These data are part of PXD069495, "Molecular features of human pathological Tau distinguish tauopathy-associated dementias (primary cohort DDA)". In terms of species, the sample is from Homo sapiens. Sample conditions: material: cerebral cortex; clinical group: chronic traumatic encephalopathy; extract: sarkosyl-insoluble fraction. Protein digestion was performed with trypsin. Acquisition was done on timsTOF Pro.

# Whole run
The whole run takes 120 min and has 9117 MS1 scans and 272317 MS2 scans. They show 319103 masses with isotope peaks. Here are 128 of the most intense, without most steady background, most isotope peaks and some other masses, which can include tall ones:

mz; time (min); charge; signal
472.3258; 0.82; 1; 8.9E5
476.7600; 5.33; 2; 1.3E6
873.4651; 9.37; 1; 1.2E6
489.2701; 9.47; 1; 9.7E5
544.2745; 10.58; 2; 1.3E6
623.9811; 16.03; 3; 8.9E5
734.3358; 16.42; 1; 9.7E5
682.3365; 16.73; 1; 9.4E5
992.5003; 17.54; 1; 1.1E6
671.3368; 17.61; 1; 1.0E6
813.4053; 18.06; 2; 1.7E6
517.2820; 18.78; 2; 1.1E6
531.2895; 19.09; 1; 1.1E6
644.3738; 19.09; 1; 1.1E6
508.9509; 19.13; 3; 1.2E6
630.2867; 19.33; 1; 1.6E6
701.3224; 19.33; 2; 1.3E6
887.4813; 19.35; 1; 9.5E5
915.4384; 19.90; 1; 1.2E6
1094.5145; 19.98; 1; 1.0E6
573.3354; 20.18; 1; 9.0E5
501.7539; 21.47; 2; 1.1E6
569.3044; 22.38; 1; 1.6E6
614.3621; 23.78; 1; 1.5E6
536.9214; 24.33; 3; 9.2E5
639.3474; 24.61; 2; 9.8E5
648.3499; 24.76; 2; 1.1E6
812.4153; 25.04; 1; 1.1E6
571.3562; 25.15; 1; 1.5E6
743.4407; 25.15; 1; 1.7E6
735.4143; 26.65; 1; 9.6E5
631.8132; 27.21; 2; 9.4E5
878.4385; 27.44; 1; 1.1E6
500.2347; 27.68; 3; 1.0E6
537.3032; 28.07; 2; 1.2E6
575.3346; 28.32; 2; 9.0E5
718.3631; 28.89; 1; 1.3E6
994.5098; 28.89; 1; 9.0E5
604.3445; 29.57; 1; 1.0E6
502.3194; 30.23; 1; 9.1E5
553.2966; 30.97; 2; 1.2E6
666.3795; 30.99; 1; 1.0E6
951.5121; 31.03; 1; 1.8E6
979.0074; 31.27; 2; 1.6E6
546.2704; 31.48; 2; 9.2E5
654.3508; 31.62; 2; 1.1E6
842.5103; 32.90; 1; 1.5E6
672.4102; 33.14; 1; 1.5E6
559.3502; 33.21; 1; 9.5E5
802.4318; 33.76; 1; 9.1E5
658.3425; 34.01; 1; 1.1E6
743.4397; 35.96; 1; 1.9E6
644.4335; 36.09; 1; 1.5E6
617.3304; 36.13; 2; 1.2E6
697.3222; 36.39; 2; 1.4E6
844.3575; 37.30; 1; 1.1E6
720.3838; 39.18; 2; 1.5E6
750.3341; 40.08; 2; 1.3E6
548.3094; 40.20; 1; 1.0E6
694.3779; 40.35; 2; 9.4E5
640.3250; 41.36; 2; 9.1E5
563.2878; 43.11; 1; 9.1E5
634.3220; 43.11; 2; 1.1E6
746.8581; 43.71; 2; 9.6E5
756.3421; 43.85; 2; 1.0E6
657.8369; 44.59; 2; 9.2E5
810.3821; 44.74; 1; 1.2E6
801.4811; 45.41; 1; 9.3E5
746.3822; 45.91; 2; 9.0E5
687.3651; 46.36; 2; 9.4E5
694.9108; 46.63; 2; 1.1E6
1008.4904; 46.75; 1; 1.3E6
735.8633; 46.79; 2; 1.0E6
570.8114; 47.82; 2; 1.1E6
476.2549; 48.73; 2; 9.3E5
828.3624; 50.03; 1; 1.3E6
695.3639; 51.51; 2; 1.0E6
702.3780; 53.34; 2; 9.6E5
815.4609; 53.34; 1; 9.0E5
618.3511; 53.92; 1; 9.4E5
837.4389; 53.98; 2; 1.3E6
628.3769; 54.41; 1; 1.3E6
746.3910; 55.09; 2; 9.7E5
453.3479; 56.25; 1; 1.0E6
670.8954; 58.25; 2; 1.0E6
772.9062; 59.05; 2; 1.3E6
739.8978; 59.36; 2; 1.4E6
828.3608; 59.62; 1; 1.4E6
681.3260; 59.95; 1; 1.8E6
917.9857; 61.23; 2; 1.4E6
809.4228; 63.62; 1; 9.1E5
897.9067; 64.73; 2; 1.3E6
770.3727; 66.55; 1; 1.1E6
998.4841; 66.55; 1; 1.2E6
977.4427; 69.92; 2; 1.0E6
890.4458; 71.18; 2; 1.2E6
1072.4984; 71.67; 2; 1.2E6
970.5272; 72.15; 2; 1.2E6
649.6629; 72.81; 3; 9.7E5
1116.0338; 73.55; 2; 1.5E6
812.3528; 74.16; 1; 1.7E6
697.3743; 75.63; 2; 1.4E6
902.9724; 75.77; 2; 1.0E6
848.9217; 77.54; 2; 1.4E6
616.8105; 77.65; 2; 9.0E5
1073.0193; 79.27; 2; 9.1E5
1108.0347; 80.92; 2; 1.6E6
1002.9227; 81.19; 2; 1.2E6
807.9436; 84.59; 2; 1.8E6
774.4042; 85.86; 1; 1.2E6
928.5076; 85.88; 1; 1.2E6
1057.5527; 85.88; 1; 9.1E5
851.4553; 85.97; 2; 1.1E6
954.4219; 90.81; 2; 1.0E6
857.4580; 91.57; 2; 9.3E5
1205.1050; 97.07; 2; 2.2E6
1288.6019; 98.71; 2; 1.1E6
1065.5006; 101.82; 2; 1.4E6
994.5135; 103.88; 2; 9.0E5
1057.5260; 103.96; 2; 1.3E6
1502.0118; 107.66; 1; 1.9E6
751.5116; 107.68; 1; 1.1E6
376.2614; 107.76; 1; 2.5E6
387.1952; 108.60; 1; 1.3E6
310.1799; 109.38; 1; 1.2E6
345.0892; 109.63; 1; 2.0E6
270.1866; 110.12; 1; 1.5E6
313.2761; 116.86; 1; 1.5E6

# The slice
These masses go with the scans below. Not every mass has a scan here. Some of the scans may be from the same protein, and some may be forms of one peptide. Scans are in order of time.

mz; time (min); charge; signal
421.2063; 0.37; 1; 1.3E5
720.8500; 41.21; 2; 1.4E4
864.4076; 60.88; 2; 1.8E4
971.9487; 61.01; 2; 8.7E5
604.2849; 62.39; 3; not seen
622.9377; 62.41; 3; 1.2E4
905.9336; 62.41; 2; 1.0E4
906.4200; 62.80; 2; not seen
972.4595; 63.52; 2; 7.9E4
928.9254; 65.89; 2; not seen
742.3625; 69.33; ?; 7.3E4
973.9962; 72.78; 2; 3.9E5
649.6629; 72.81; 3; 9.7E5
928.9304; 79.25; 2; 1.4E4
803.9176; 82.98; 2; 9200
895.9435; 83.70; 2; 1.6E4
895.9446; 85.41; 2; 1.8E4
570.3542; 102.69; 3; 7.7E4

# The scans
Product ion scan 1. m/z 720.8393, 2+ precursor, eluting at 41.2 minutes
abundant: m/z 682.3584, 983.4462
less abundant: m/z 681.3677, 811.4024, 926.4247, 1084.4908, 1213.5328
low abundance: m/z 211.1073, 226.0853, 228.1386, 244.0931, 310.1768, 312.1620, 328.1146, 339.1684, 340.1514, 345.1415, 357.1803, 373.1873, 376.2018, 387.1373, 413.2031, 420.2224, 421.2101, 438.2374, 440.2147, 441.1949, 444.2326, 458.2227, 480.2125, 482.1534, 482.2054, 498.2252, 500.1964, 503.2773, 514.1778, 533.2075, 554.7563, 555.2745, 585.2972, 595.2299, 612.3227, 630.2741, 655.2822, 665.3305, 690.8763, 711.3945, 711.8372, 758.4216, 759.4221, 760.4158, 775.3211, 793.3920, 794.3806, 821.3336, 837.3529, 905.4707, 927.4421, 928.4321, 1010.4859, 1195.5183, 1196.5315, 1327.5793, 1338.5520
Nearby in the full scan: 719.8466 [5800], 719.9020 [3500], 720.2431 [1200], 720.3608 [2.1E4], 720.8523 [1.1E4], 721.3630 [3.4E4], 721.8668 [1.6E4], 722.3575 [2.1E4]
Proposed peptide: LNETGDEPFQYK
How sure: 0.99
Assignments: 211.11: b2-NH3, 228.14: b2, 244.09: NE internal, 310.18: y2, 339.17: b3-H2O, 340.15: b3-NH3, 345.14: NET internal, 357.18: b3, 373.19: PFQ internal, 420.22: y3-H2O, 421.21: y3-NH3, 438.24: y3, 440.21: b4-H2O, 441.19: b4-NH3, 458.22: b4, 498.23: b5-NH3, 585.30: y4, 630.27: b6, 655.28: y11-H2O^2, 665.33: y5-NH3, 682.36: y5, 711.84: p-H2O^2, 793.39: y6-H2O, 794.38: y6-NH3, 811.40: y6, 926.42: y7, 983.45: y8, 1084.49: y9, 1195.52: y10-H2O, 1196.53: y10-NH3, 1213.53: y10, 1327.58: y11

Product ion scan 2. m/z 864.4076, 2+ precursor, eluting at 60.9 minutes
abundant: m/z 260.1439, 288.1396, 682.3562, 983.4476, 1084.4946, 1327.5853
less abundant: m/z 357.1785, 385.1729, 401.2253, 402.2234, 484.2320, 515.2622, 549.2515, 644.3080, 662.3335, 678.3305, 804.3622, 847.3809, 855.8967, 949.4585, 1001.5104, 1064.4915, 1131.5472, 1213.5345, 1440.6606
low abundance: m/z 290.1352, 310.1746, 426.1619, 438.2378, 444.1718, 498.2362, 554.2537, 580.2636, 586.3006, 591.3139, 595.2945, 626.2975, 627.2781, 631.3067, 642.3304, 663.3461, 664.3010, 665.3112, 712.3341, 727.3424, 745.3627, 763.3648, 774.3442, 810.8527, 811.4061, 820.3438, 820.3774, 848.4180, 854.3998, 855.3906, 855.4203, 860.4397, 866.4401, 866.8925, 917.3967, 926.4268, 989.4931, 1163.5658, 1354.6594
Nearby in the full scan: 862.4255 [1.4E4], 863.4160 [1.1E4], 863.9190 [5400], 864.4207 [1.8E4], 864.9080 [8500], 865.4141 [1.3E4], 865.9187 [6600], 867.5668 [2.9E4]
Compared with scan 1, this peptide measures about 287.14 Da heavier. Shared peaks include scan 1's y3, y5, y6, y7, y8, y9, y10 and y11. Moved by the same mass: that scan's b2 to 515.26 (b4 here), b3 to 644.31 (b5 here), b4 to 745.36 (b6 here), b6 to 917.40 (b8 here).
Proposed peptide: C(pam)LLNETGDEPFQYK
How sure: 0.99
Assignments: 260.14: a2, 288.14: b2, 310.17: y2, 357.18: LNE internal, 401.23: b3, 438.24: y3, 498.24: b4-NH3, 515.26: b4, 626.30: b5-H2O, 627.28: b5-NH3, 644.31: b5, 664.30: y11^2, 682.36: y5, 712.33: y12-NH3^2, 727.34: b6-H2O, 745.36: b6, 811.41: y6, 855.39: p-H2O^2, 855.90: p-NH3^2, 917.40: b8, 926.43: y7, 983.45: y8, 1084.49: y9, 1213.53: y10, 1327.59: y11, 1440.66: y12

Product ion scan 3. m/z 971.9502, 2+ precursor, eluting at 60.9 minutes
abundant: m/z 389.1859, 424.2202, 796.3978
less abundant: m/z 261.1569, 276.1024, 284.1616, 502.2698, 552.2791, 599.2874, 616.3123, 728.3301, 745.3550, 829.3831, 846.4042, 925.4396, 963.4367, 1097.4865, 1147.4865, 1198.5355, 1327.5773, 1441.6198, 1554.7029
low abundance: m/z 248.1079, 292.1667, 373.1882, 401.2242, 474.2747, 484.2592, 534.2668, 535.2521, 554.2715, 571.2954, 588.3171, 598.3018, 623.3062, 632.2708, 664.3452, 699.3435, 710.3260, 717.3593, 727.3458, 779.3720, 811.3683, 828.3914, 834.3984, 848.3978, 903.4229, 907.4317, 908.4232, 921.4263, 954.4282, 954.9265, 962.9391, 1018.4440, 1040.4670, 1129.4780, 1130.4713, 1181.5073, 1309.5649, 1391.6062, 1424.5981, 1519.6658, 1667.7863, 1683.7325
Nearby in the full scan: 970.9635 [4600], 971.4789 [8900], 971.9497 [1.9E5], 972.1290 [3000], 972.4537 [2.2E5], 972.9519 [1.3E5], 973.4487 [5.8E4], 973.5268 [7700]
Proposed peptide: TC(pam)LLNETGDEPFQYKN
How sure: 0.99
Assignments: 248.11: a2, 261.16: y2, 276.10: b2, 292.17: YK internal, 373.19: PFQ internal, 389.19: b3, 401.22: C(pam)LL internal, 424.22: y3, 474.27: a4, 484.26: b4-H2O, 502.27: b4, 534.27: y4-H2O, 535.25: y4-NH3, 552.28: y4, 588.32: a5, 598.30: b5-H2O, 599.29: b5-NH3, 616.31: b5, 664.35: PFQYK internal, 699.34: y5, 717.36: a6, 727.35: b6-H2O, 728.33: b6-NH3, 745.36: b6, 779.37: y6-NH3, 796.40: y6, 828.39: b7-H2O, 829.38: b7-NH3, 834.40: y14^2, 846.40: b7, 903.42: b8, 907.43: y7-H2O, 908.42: y7-NH3, 921.43: y15^2, 925.44: y7, 962.94: p-H2O^2, 963.44: p-NH3^2, 1018.44: b9, 1040.47: y8, 1097.49: y9, 1129.48: b10-H2O, 1130.47: b10-NH3, 1147.49: b10, 1181.51: y10-NH3, 1198.54: y10, 1309.56: y11-H2O, 1327.58: y11, 1391.61: b12, 1424.60: y12-NH3, 1441.62: y12, 1519.67: b13, 1554.70: y13, 1667.79: y14

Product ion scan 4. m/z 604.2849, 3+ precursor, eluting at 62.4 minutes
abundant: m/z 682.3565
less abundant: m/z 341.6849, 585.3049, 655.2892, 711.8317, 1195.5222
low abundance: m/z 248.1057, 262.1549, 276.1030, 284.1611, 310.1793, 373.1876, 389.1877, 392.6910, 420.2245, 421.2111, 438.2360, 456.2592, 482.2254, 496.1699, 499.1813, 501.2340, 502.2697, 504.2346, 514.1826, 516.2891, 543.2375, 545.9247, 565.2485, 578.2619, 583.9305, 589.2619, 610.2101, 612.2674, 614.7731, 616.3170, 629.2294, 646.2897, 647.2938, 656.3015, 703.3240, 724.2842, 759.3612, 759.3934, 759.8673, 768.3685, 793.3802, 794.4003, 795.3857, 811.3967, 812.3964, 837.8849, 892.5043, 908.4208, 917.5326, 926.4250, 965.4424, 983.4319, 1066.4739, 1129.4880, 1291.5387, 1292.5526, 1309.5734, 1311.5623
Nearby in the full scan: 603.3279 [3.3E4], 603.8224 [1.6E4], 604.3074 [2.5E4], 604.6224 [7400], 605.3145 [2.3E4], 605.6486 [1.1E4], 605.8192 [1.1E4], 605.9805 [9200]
Against scan 2, the neutral mass is about 83.03 Da heavier. Recurring here: scan 2's y2, y3, y5, y6, y7 and y8.
Proposed peptide: TC(pam)LLNET(-h2o)GDEPFQYK
How sure: 0.55
Not ruled out: TC(pam)LLNETGD(-h2o)EPFQYK, 0.20; TC(pam)LLNE(-h2o)TGDEPFQYK, 0.05
These differ only in where the modification sits.
Assignments for the first candidate: 248.11: a2, 276.10: b2, 310.18: y2, 341.68: y5^2, 373.19: PFQ internal, 389.19: b3, 420.22: y3-H2O, 421.21: y3-NH3, 438.24: y3, 502.27: b4, 585.30: y4, 589.26: y10-H2O^2, 616.32: b5, 646.29: y11-H2O^2, 655.29: y11^2, 682.36: y5, 703.32: y12-NH3^2, 711.83: y12^2, 759.36: y13-H2O^2, 759.87: y13-NH3^2, 768.37: y13^2, 793.38: y6-H2O, 811.40: y6, 908.42: y7-H2O, 926.43: y7, 965.44: y8-H2O, 983.43: y8, 1066.47: y9, 1129.49: b10, 1195.52: y10, 1291.54: y11-H2O, 1292.55: y11-NH3, 1309.57: y11

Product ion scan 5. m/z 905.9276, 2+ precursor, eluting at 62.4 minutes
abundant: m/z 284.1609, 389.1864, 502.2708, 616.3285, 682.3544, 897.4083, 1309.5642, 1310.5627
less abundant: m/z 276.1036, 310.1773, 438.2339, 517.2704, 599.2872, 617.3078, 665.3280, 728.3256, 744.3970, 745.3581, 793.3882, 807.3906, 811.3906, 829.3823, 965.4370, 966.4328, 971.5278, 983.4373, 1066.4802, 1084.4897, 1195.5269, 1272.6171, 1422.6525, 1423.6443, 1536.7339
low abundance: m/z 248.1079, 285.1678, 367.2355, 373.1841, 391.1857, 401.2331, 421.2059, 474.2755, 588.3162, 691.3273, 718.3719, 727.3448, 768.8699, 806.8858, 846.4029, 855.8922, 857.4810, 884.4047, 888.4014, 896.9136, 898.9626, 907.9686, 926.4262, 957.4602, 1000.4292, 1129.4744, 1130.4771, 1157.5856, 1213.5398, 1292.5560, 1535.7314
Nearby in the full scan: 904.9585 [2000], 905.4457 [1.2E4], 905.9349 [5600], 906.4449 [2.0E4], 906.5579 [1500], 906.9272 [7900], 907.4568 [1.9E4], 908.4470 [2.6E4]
Against scan 2, this peptide measures about 83.04 Da heavier. The peaks in common include that scan's y2, y3, y5, y6, y7 and y8. Moved by the same mass: that scan's b8 to 1000.43 (b9 here).
Proposed peptide: TC(pam)LLNET(-h2o)GDEPFQYK
How sure: 0.50
Not ruled out: TC(pam)LLNETGD(-h2o)EPFQYK, 0.25
These differ only in where the modification sits.
Assignments for the first candidate: 248.11: a2, 276.10: b2, 310.18: y2, 373.18: PFQ internal, 389.19: b3, 421.21: y3-NH3, 438.23: y3, 474.28: a4, 502.27: b4, 599.29: b5-NH3, 665.33: y5-NH3, 682.35: y5, 727.34: b6-H2O, 728.33: b6-NH3, 745.36: b6, 793.39: y6-H2O, 811.39: y6, 846.40: y14-H2O^2, 896.91: p-H2O^2, 897.41: p-NH3^2, 926.43: y7, 965.44: y8-H2O, 966.43: y8-NH3, 983.44: y8, 1000.43: b9, 1066.48: y9, 1129.47: b10, 1195.53: y10, 1292.56: y11-NH3, 1309.56: y11, 1310.56: y11+i, 1422.65: y12, 1423.64: y12+i, 1535.73: y13

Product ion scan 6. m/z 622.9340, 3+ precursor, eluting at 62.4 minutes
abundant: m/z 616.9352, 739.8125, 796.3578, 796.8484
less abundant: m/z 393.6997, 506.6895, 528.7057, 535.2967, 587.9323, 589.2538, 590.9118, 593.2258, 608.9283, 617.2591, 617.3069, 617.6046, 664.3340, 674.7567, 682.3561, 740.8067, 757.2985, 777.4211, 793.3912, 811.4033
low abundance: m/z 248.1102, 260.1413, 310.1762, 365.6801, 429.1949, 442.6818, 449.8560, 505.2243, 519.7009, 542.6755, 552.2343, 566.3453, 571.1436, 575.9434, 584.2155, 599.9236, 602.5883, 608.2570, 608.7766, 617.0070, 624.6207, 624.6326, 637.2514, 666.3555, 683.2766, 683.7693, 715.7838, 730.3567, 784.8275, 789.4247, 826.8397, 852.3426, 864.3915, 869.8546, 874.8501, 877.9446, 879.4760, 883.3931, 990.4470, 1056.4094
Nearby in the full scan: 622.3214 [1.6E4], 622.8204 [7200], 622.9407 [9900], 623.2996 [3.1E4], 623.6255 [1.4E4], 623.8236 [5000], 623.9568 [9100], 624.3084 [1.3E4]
Proposed peptide: TC(pam)LLNETGDEPFQYK plus a calcium ion in place of two protons (+37.947 Da), site not determined
How sure: 0.40
Assignments: 248.11: a2, 310.18: y2, 589.25: y14^3, 616.94: p-H2O^3, 617.26: p-NH3^3, 674.76: y11-NH3^2, 682.36: y5, 683.28: y11^2, 739.81: y12^2, 793.39: y6-H2O, 796.36: y13^2, 811.40: y6, 874.85: y14-NH3^2, 883.39: y14^2, 1056.41: b9

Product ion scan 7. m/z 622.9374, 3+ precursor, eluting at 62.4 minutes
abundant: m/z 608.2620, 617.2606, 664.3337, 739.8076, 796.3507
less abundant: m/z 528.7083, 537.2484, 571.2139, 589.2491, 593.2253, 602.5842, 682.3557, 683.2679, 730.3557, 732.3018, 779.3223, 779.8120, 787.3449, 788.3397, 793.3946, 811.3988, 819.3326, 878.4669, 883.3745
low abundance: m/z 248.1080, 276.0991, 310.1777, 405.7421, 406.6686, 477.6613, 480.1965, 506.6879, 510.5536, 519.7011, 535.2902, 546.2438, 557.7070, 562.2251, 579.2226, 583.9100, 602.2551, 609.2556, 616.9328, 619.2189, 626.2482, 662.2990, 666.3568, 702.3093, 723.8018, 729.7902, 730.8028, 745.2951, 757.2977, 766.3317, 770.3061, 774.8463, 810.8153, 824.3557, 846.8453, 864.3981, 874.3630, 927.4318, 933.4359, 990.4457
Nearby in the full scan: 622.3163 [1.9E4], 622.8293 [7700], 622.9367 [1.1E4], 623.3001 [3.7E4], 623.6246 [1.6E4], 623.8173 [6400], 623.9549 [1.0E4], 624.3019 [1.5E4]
Compared with scan 3, this peptide measures about 76.10 Da lighter. Shared peaks include that scan's b2. Shifted by that mass, divided by the ion's charge: that scan's y14^2 to 796.35 (y13^2 here), y15^2 to 883.37 (y14^2 here).
Proposed peptide: TC(pam)LLNETGDEPFQYK and a calcium ion in place of two protons (+37.947 Da), position not fixed by the fragments
How sure: 0.90
Assignments: 248.11: a2, 276.10: b2, 310.18: y2, 589.25: y14^3, 616.93: p-H2O^3, 617.26: p-NH3^3, 626.25: y10^2, 682.36: y5, 683.27: y11^2, 730.80: y12-H2O^2, 739.81: y12^2, 787.34: y13-H2O^2, 793.39: y6-H2O, 796.35: y13^2, 811.40: y6, 874.36: y14-H2O^2, 883.37: y14^2

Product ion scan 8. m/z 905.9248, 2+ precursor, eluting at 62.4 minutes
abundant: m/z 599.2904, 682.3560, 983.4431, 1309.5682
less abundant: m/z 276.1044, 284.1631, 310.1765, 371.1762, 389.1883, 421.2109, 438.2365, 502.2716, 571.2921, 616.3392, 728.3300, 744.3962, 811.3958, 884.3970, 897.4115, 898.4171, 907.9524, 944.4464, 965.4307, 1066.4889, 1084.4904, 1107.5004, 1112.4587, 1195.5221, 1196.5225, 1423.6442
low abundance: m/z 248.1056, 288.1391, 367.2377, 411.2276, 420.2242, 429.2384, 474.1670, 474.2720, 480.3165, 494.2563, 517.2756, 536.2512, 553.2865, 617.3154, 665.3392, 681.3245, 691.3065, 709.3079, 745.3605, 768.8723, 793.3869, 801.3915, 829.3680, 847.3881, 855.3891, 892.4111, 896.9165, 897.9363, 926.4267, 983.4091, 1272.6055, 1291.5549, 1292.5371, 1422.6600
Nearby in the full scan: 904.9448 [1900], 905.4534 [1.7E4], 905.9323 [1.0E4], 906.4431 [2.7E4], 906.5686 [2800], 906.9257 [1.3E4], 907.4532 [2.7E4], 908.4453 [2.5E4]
Against scan 7, this peptide measures about 55.96 Da lighter. The peaks in common include scan 7's b2, y2, y5 and y6. Shifted by that mass, divided by the ion's charge: scan 7's y14^2 to 855.39.
Proposed peptide: TC(pam)LLNET(-h2o)GDEPFQYK
How sure: 0.85
Assignments: 248.11: a2, 276.10: b2, 288.14: C(pam)L internal, 310.18: y2, 371.18: b3-H2O, 389.19: b3, 420.22: y3-H2O, 421.21: y3-NH3, 438.24: y3, 474.27: a4, 502.27: b4, 536.25: PFQY internal, 599.29: b5-NH3, 665.34: y5-NH3, 682.36: y5, 728.33: b6-NH3, 745.36: b6, 793.39: y6-H2O, 811.40: y6, 855.39: y14^2, 896.92: p-H2O^2, 897.41: p-NH3^2, 926.43: y7, 965.43: y8-H2O, 983.41: b9-NH3, 983.44: y8, 1066.49: y9, 1112.46: b10-NH3, 1195.52: y10, 1196.52: y10+i, 1291.55: y11-H2O, 1292.54: y11-NH3, 1309.57: y11, 1422.66: y12

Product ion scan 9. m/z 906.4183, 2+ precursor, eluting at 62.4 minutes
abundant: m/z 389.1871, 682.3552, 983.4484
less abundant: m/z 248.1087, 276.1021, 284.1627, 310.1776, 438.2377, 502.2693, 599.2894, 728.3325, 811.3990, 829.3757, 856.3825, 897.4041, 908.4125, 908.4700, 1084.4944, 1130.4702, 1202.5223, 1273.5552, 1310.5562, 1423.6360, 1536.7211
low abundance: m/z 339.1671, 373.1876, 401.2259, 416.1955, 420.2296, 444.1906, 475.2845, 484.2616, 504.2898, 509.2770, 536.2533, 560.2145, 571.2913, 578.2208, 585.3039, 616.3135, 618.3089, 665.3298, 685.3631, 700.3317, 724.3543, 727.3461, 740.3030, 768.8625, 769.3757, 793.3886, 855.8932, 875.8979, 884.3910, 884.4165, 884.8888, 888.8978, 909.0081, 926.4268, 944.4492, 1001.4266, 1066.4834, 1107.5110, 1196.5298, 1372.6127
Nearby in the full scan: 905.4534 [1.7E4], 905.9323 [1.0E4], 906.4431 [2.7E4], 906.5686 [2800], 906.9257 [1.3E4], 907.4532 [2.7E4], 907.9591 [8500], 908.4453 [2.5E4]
Proposed peptide: no peptide assigned

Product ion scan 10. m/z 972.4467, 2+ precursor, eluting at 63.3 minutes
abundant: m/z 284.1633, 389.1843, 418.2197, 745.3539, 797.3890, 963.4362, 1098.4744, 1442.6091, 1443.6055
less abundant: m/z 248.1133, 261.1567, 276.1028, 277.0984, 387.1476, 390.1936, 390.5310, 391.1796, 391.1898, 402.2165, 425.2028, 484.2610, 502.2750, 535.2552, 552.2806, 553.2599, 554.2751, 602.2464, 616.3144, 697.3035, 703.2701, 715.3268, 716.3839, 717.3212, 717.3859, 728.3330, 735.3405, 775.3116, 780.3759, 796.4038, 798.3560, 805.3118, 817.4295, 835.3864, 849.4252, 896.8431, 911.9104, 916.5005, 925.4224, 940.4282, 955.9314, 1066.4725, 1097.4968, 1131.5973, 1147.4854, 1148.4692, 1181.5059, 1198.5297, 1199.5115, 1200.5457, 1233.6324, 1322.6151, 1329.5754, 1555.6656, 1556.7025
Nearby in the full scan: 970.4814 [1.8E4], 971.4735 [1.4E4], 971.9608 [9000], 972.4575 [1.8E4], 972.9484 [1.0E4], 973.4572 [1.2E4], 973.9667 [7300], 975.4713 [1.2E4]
Against scan 3, this peptide measures about 0.99 Da heavier. Shared peaks include scan 3's b2, b3, b4, b5, b6 and b10. Moved by the same mass: that scan's y3 to 425.20, y4 to 553.26, y6 to 797.39, y9 to 1098.47, y10 to 1199.51.
Proposed peptide: TC(pam)LLNETGDEPFQYKN(deam)
How sure: 0.65
Not ruled out: TC(pam)LLNETGDEPFQ(deam)YKN, 0.05
These differ only in where the modification sits.
Assignments for the first candidate: 276.10: b2, 389.18: b3, 425.20: y3, 484.26: b4-H2O, 502.28: b4, 553.26: y4, 616.31: b5, 728.33: b6-NH3, 745.35: b6, 797.39: y6, 963.44: p-H2O^2, 1098.47: y9, 1147.49: b10, 1181.51: y10-H2O, 1199.51: y10, 1442.61: y12, 1443.61: y12+i, 1555.67: y13

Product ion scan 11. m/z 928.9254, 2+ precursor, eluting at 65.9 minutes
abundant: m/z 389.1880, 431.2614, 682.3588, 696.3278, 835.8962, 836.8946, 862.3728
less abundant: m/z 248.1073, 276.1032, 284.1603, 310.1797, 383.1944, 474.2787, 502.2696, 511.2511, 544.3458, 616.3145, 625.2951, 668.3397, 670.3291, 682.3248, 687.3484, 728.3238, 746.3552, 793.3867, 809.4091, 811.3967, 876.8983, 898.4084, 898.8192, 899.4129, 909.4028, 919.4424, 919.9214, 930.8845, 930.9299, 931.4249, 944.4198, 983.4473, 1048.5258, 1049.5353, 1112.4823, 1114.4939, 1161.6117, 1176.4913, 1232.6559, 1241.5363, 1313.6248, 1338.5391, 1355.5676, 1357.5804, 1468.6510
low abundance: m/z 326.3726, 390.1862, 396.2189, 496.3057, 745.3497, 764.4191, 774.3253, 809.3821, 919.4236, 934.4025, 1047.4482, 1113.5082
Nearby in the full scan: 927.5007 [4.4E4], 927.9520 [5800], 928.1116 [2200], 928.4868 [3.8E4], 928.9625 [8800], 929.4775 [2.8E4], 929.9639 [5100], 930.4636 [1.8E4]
Compared with scan 7, the neutral mass is about 9.95 Da lighter. The peaks in common include scan 7's b2, y2, y5 and y6.
Proposed peptide: TC(pam)LLNET(fo)GDEPFQYK
How sure: 0.90
Assignments: 248.11: a2, 276.10: b2, 310.18: y2, 389.19: b3, 474.28: a4, 502.27: b4, 616.31: b5, 682.36: y5, 728.32: b6-NH3, 745.35: b6, 793.39: y6-H2O, 811.40: y6, 909.40: y7-NH3, 919.92: p-H2O^2, 931.42: b8, 983.45: y8, 1112.48: y9, 1241.54: y10, 1338.54: y11-NH3, 1355.57: y11, 1468.65: y12

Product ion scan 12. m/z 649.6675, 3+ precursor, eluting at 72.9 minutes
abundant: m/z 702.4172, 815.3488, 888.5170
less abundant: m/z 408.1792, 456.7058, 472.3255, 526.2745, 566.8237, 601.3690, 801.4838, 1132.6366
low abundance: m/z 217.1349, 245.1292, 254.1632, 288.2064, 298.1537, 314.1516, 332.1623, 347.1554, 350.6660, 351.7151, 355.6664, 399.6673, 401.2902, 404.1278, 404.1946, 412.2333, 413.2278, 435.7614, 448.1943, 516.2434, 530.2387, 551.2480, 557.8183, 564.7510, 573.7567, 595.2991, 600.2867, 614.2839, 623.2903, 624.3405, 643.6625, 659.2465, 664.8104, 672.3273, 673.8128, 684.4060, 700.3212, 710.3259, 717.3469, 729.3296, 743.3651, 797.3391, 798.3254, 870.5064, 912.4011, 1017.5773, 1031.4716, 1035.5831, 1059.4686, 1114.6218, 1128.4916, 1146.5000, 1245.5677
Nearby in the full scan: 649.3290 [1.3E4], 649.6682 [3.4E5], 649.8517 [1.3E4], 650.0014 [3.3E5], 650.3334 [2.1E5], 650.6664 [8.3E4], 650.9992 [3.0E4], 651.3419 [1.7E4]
Proposed peptide: RPSANC(pam)DPFSVTEALIR
How sure: 0.99
Assignments: 217.13: PF-CO internal, 245.13: PF internal, 254.16: b2, 288.21: y2, 314.15: PFS-H2O internal, 332.16: PFS internal, 350.67: b6^2, 351.72: y6^2, 399.67: b7-NH3^2, 401.29: y3, 404.13: NC(pam)D internal, 408.18: b7^2, 412.23: b4, 435.76: y8-H2O^2, 448.19: b8-NH3^2, 456.71: b8^2, 472.33: y4, 526.27: b5, 530.24: b9^2, 557.82: y10-H2O^2, 564.75: b10-H2O^2, 566.82: y10^2, 573.76: b10^2, 601.37: y5, 614.28: b11-H2O^2, 623.29: b11^2, 624.34: y11^2, 643.66: p-H2O^3, 659.25: PSANC(pam)D internal, 664.81: b12-H2O^2, 672.33: a6, 673.81: b12^2, 684.41: y6-H2O, 700.32: b6, 702.42: y6, 729.33: b13-H2O^2, 797.34: b7-H2O, 798.33: b7-NH3, 801.48: y7, 815.35: b7, 870.51: y8-H2O, 888.52: y8, 912.40: b8, 1017.58: y9-H2O, 1031.47: a9, 1035.58: y9, 1059.47: b9, 1114.62: y10-H2O, 1128.49: b10-H2O, 1132.64: y10, 1146.50: b10, 1245.57: b11

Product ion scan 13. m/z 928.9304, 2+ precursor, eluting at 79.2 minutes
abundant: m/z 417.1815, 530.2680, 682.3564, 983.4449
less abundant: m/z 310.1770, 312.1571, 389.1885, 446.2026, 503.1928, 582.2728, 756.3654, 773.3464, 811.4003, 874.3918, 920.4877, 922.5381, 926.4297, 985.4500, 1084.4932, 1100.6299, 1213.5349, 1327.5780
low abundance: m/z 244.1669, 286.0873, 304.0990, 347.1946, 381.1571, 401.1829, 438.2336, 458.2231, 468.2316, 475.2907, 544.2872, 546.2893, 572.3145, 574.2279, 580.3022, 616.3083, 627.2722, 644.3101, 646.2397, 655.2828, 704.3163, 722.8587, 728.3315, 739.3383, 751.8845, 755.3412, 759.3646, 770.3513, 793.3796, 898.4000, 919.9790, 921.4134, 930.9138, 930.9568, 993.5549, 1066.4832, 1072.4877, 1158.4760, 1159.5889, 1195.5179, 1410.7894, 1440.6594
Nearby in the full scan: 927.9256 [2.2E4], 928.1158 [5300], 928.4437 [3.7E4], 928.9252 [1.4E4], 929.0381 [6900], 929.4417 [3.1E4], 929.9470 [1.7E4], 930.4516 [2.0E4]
Same precursor as scan 11, but 13 min later. A modification may sit on another residue here, which would move the fragments between the two sites. The peaks in common include scan 11's y2, y5, y6 and y8.
Proposed peptide: (fo)-TC(pam)LLNETGDEPFQYK
How sure: 0.90
Assignments: 286.09: b2-H2O, 304.10: b2, 310.18: y2, 389.19: a3, 417.18: b3, 438.23: y3, 458.22: LNET internal, 530.27: b4, 616.31: a5, 627.27: b5-NH3, 644.31: b5, 655.28: y11-H2O^2, 682.36: y5, 755.34: b6-H2O, 773.35: b6, 793.38: y6-H2O, 811.40: y6, 874.39: b7, 926.43: y7, 983.44: y8, 1066.48: y9-H2O, 1084.49: y9, 1158.48: b10-NH3, 1195.52: y10-H2O, 1213.53: y10, 1327.58: y11, 1440.66: y12

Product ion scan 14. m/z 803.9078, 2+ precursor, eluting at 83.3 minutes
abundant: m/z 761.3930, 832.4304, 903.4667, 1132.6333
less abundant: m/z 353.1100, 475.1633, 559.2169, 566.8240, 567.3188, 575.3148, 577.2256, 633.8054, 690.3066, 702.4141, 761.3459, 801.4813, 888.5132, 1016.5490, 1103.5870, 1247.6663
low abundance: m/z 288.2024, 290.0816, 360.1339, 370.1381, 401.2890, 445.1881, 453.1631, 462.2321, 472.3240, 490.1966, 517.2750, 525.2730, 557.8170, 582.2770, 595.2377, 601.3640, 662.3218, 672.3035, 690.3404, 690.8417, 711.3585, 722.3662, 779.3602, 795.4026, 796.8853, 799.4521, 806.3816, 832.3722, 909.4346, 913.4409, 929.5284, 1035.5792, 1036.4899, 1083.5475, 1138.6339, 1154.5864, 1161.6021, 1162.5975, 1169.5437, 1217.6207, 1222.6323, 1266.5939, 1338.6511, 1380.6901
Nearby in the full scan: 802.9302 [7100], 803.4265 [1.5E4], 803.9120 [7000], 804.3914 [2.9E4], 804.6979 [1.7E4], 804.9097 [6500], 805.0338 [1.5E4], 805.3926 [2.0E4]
Compared with scan 12, this peptide measures about 340.18 Da lighter. Recurring here: that scan's y4, y5, y6, y7, y8, y9, y10 and y10^2. Shifted by that mass: scan 12's b6 to 360.13 (b3 here), b7 to 475.16 (b4 here).
Proposed peptide: ANC(pam)DPFSVTEALIR
How sure: 0.99
Assignments: 288.20: y2, 360.13: b3, 401.29: y3, 472.32: y4, 475.16: b4, 557.82: y10-H2O^2, 566.82: y10^2, 601.36: y5, 702.41: y6, 711.36: y12^2, 801.48: y7, 888.51: y8, 1035.58: y9, 1132.63: y10, 1247.67: y11

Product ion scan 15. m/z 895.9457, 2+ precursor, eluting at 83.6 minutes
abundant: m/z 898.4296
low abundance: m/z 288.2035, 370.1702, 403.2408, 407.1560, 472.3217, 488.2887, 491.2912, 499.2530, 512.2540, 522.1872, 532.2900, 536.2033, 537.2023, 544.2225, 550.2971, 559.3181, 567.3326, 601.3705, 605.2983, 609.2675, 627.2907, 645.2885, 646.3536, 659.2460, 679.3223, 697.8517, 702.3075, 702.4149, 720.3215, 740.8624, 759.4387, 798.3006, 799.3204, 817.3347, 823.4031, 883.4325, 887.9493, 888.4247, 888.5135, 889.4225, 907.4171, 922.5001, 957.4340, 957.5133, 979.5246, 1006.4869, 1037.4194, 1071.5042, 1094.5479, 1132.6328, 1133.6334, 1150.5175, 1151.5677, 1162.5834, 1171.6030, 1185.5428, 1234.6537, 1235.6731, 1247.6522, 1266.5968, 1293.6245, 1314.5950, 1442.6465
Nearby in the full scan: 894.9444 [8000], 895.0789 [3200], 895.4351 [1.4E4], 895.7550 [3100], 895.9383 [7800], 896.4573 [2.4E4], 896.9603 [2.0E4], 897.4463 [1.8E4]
Against scan 12, the neutral mass is about 156.10 Da lighter. Shared peaks include scan 12's y2, y4, y5, y6, y8 and y10. Shifted by that mass: scan 12's b5 to 370.17 (b4 here), b6 to 544.22 (b5 here), b7 to 659.25 (b6 here).
Proposed peptide: PSANC(pam)DPFSVTEALIR
How sure: 0.90
Assignments: 288.20: y2, 370.17: b4, 472.32: y4, 544.22: b5, 601.37: y5, 659.25: b6, 702.41: y6, 888.51: y8, 1132.63: y10, 1133.63: y10+i, 1247.65: y11

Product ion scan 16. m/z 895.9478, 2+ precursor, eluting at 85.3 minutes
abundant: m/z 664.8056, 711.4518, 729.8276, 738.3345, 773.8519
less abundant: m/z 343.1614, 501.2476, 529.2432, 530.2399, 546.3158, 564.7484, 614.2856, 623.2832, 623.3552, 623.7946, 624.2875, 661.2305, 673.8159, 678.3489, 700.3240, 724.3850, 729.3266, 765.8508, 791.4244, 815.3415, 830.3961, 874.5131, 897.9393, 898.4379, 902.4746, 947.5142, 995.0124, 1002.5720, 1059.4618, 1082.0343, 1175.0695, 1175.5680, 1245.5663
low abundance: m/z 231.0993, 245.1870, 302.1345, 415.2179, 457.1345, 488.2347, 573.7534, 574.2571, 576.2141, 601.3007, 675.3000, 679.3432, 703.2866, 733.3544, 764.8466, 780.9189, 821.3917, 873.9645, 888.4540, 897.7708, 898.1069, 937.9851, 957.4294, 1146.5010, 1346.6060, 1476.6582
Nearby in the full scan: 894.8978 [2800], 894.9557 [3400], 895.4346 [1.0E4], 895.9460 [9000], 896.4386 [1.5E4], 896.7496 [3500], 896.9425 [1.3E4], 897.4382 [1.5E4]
Against scan 12, the neutral mass is about 156.10 Da lighter. Recurring here: that scan's b7, b9, b9^2, b10, b10^2, b11, b11^2 and b12^2. Shifted by that mass: that scan's y3 to 245.19 (y2 here), y6 to 546.32 (y5 here).
Proposed peptide: RPSANC(pam)DPFSVTEALI
How sure: 0.98
Assignments: 231.10: TE internal, 245.19: y2, 302.13: TEA internal, 415.22: TEAL internal, 530.24: b9^2, 546.32: y5, 564.75: b10-H2O^2, 573.75: b10^2, 574.26: b10^2+i, 614.29: b11-H2O^2, 623.28: b11^2, 664.81: b12-H2O^2, 673.82: b12^2, 700.32: b6, 729.33: b13-H2O^2, 729.83: b13-NH3^2, 738.33: b13^2, 764.85: b14-H2O^2, 773.85: b14^2, 815.34: b7, 821.39: b15-H2O^2, 830.40: b15^2, 1059.46: b9, 1146.50: b10, 1245.57: b11, 1346.61: b12

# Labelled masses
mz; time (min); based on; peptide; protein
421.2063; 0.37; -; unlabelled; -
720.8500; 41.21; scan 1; LNETGDEPFQYK; GLUL
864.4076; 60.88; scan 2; C(pam)LLNETGDEPFQYK; GLUL
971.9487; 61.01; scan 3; TC(pam)LLNETGDEPFQYKN; GLUL
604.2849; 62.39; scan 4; TC(pam)LLNET(-h2o)GDEPFQYK (site uncertain); GLUL
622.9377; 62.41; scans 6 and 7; TC(pam)LLNETGDEPFQYK and a calcium ion in place of two protons (+37.947 Da), position not fixed by the fragments; GLUL
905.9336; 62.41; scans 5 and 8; TC(pam)LLNET(-h2o)GDEPFQYK; GLUL
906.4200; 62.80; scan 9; unlabelled; -
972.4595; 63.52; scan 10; TC(pam)LLNETGDEPFQYKN(deam) (uncertain); GLUL, if the peptide is right
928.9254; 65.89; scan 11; TC(pam)LLNET(fo)GDEPFQYK; GLUL
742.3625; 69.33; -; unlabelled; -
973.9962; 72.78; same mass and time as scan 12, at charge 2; RPSANC(pam)DPFSVTEALIR; GLUL
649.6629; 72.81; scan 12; RPSANC(pam)DPFSVTEALIR; GLUL
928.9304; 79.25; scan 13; (fo)-TC(pam)LLNETGDEPFQYK; GLUL
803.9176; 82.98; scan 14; ANC(pam)DPFSVTEALIR; GLUL
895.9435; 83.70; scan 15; PSANC(pam)DPFSVTEALIR; GLUL
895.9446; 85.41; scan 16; RPSANC(pam)DPFSVTEALI; GLUL
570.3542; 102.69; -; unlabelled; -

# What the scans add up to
- Scans 1, 2, 3, 4, 7, 8, 11, 12, 13, 14, 15 and 16: 8 peptides of Glutamine synthetase (GLUL, P15104). These scans cover residues 341-373 of its 373 residues. Scans 5, 6 and 10 may belong here too.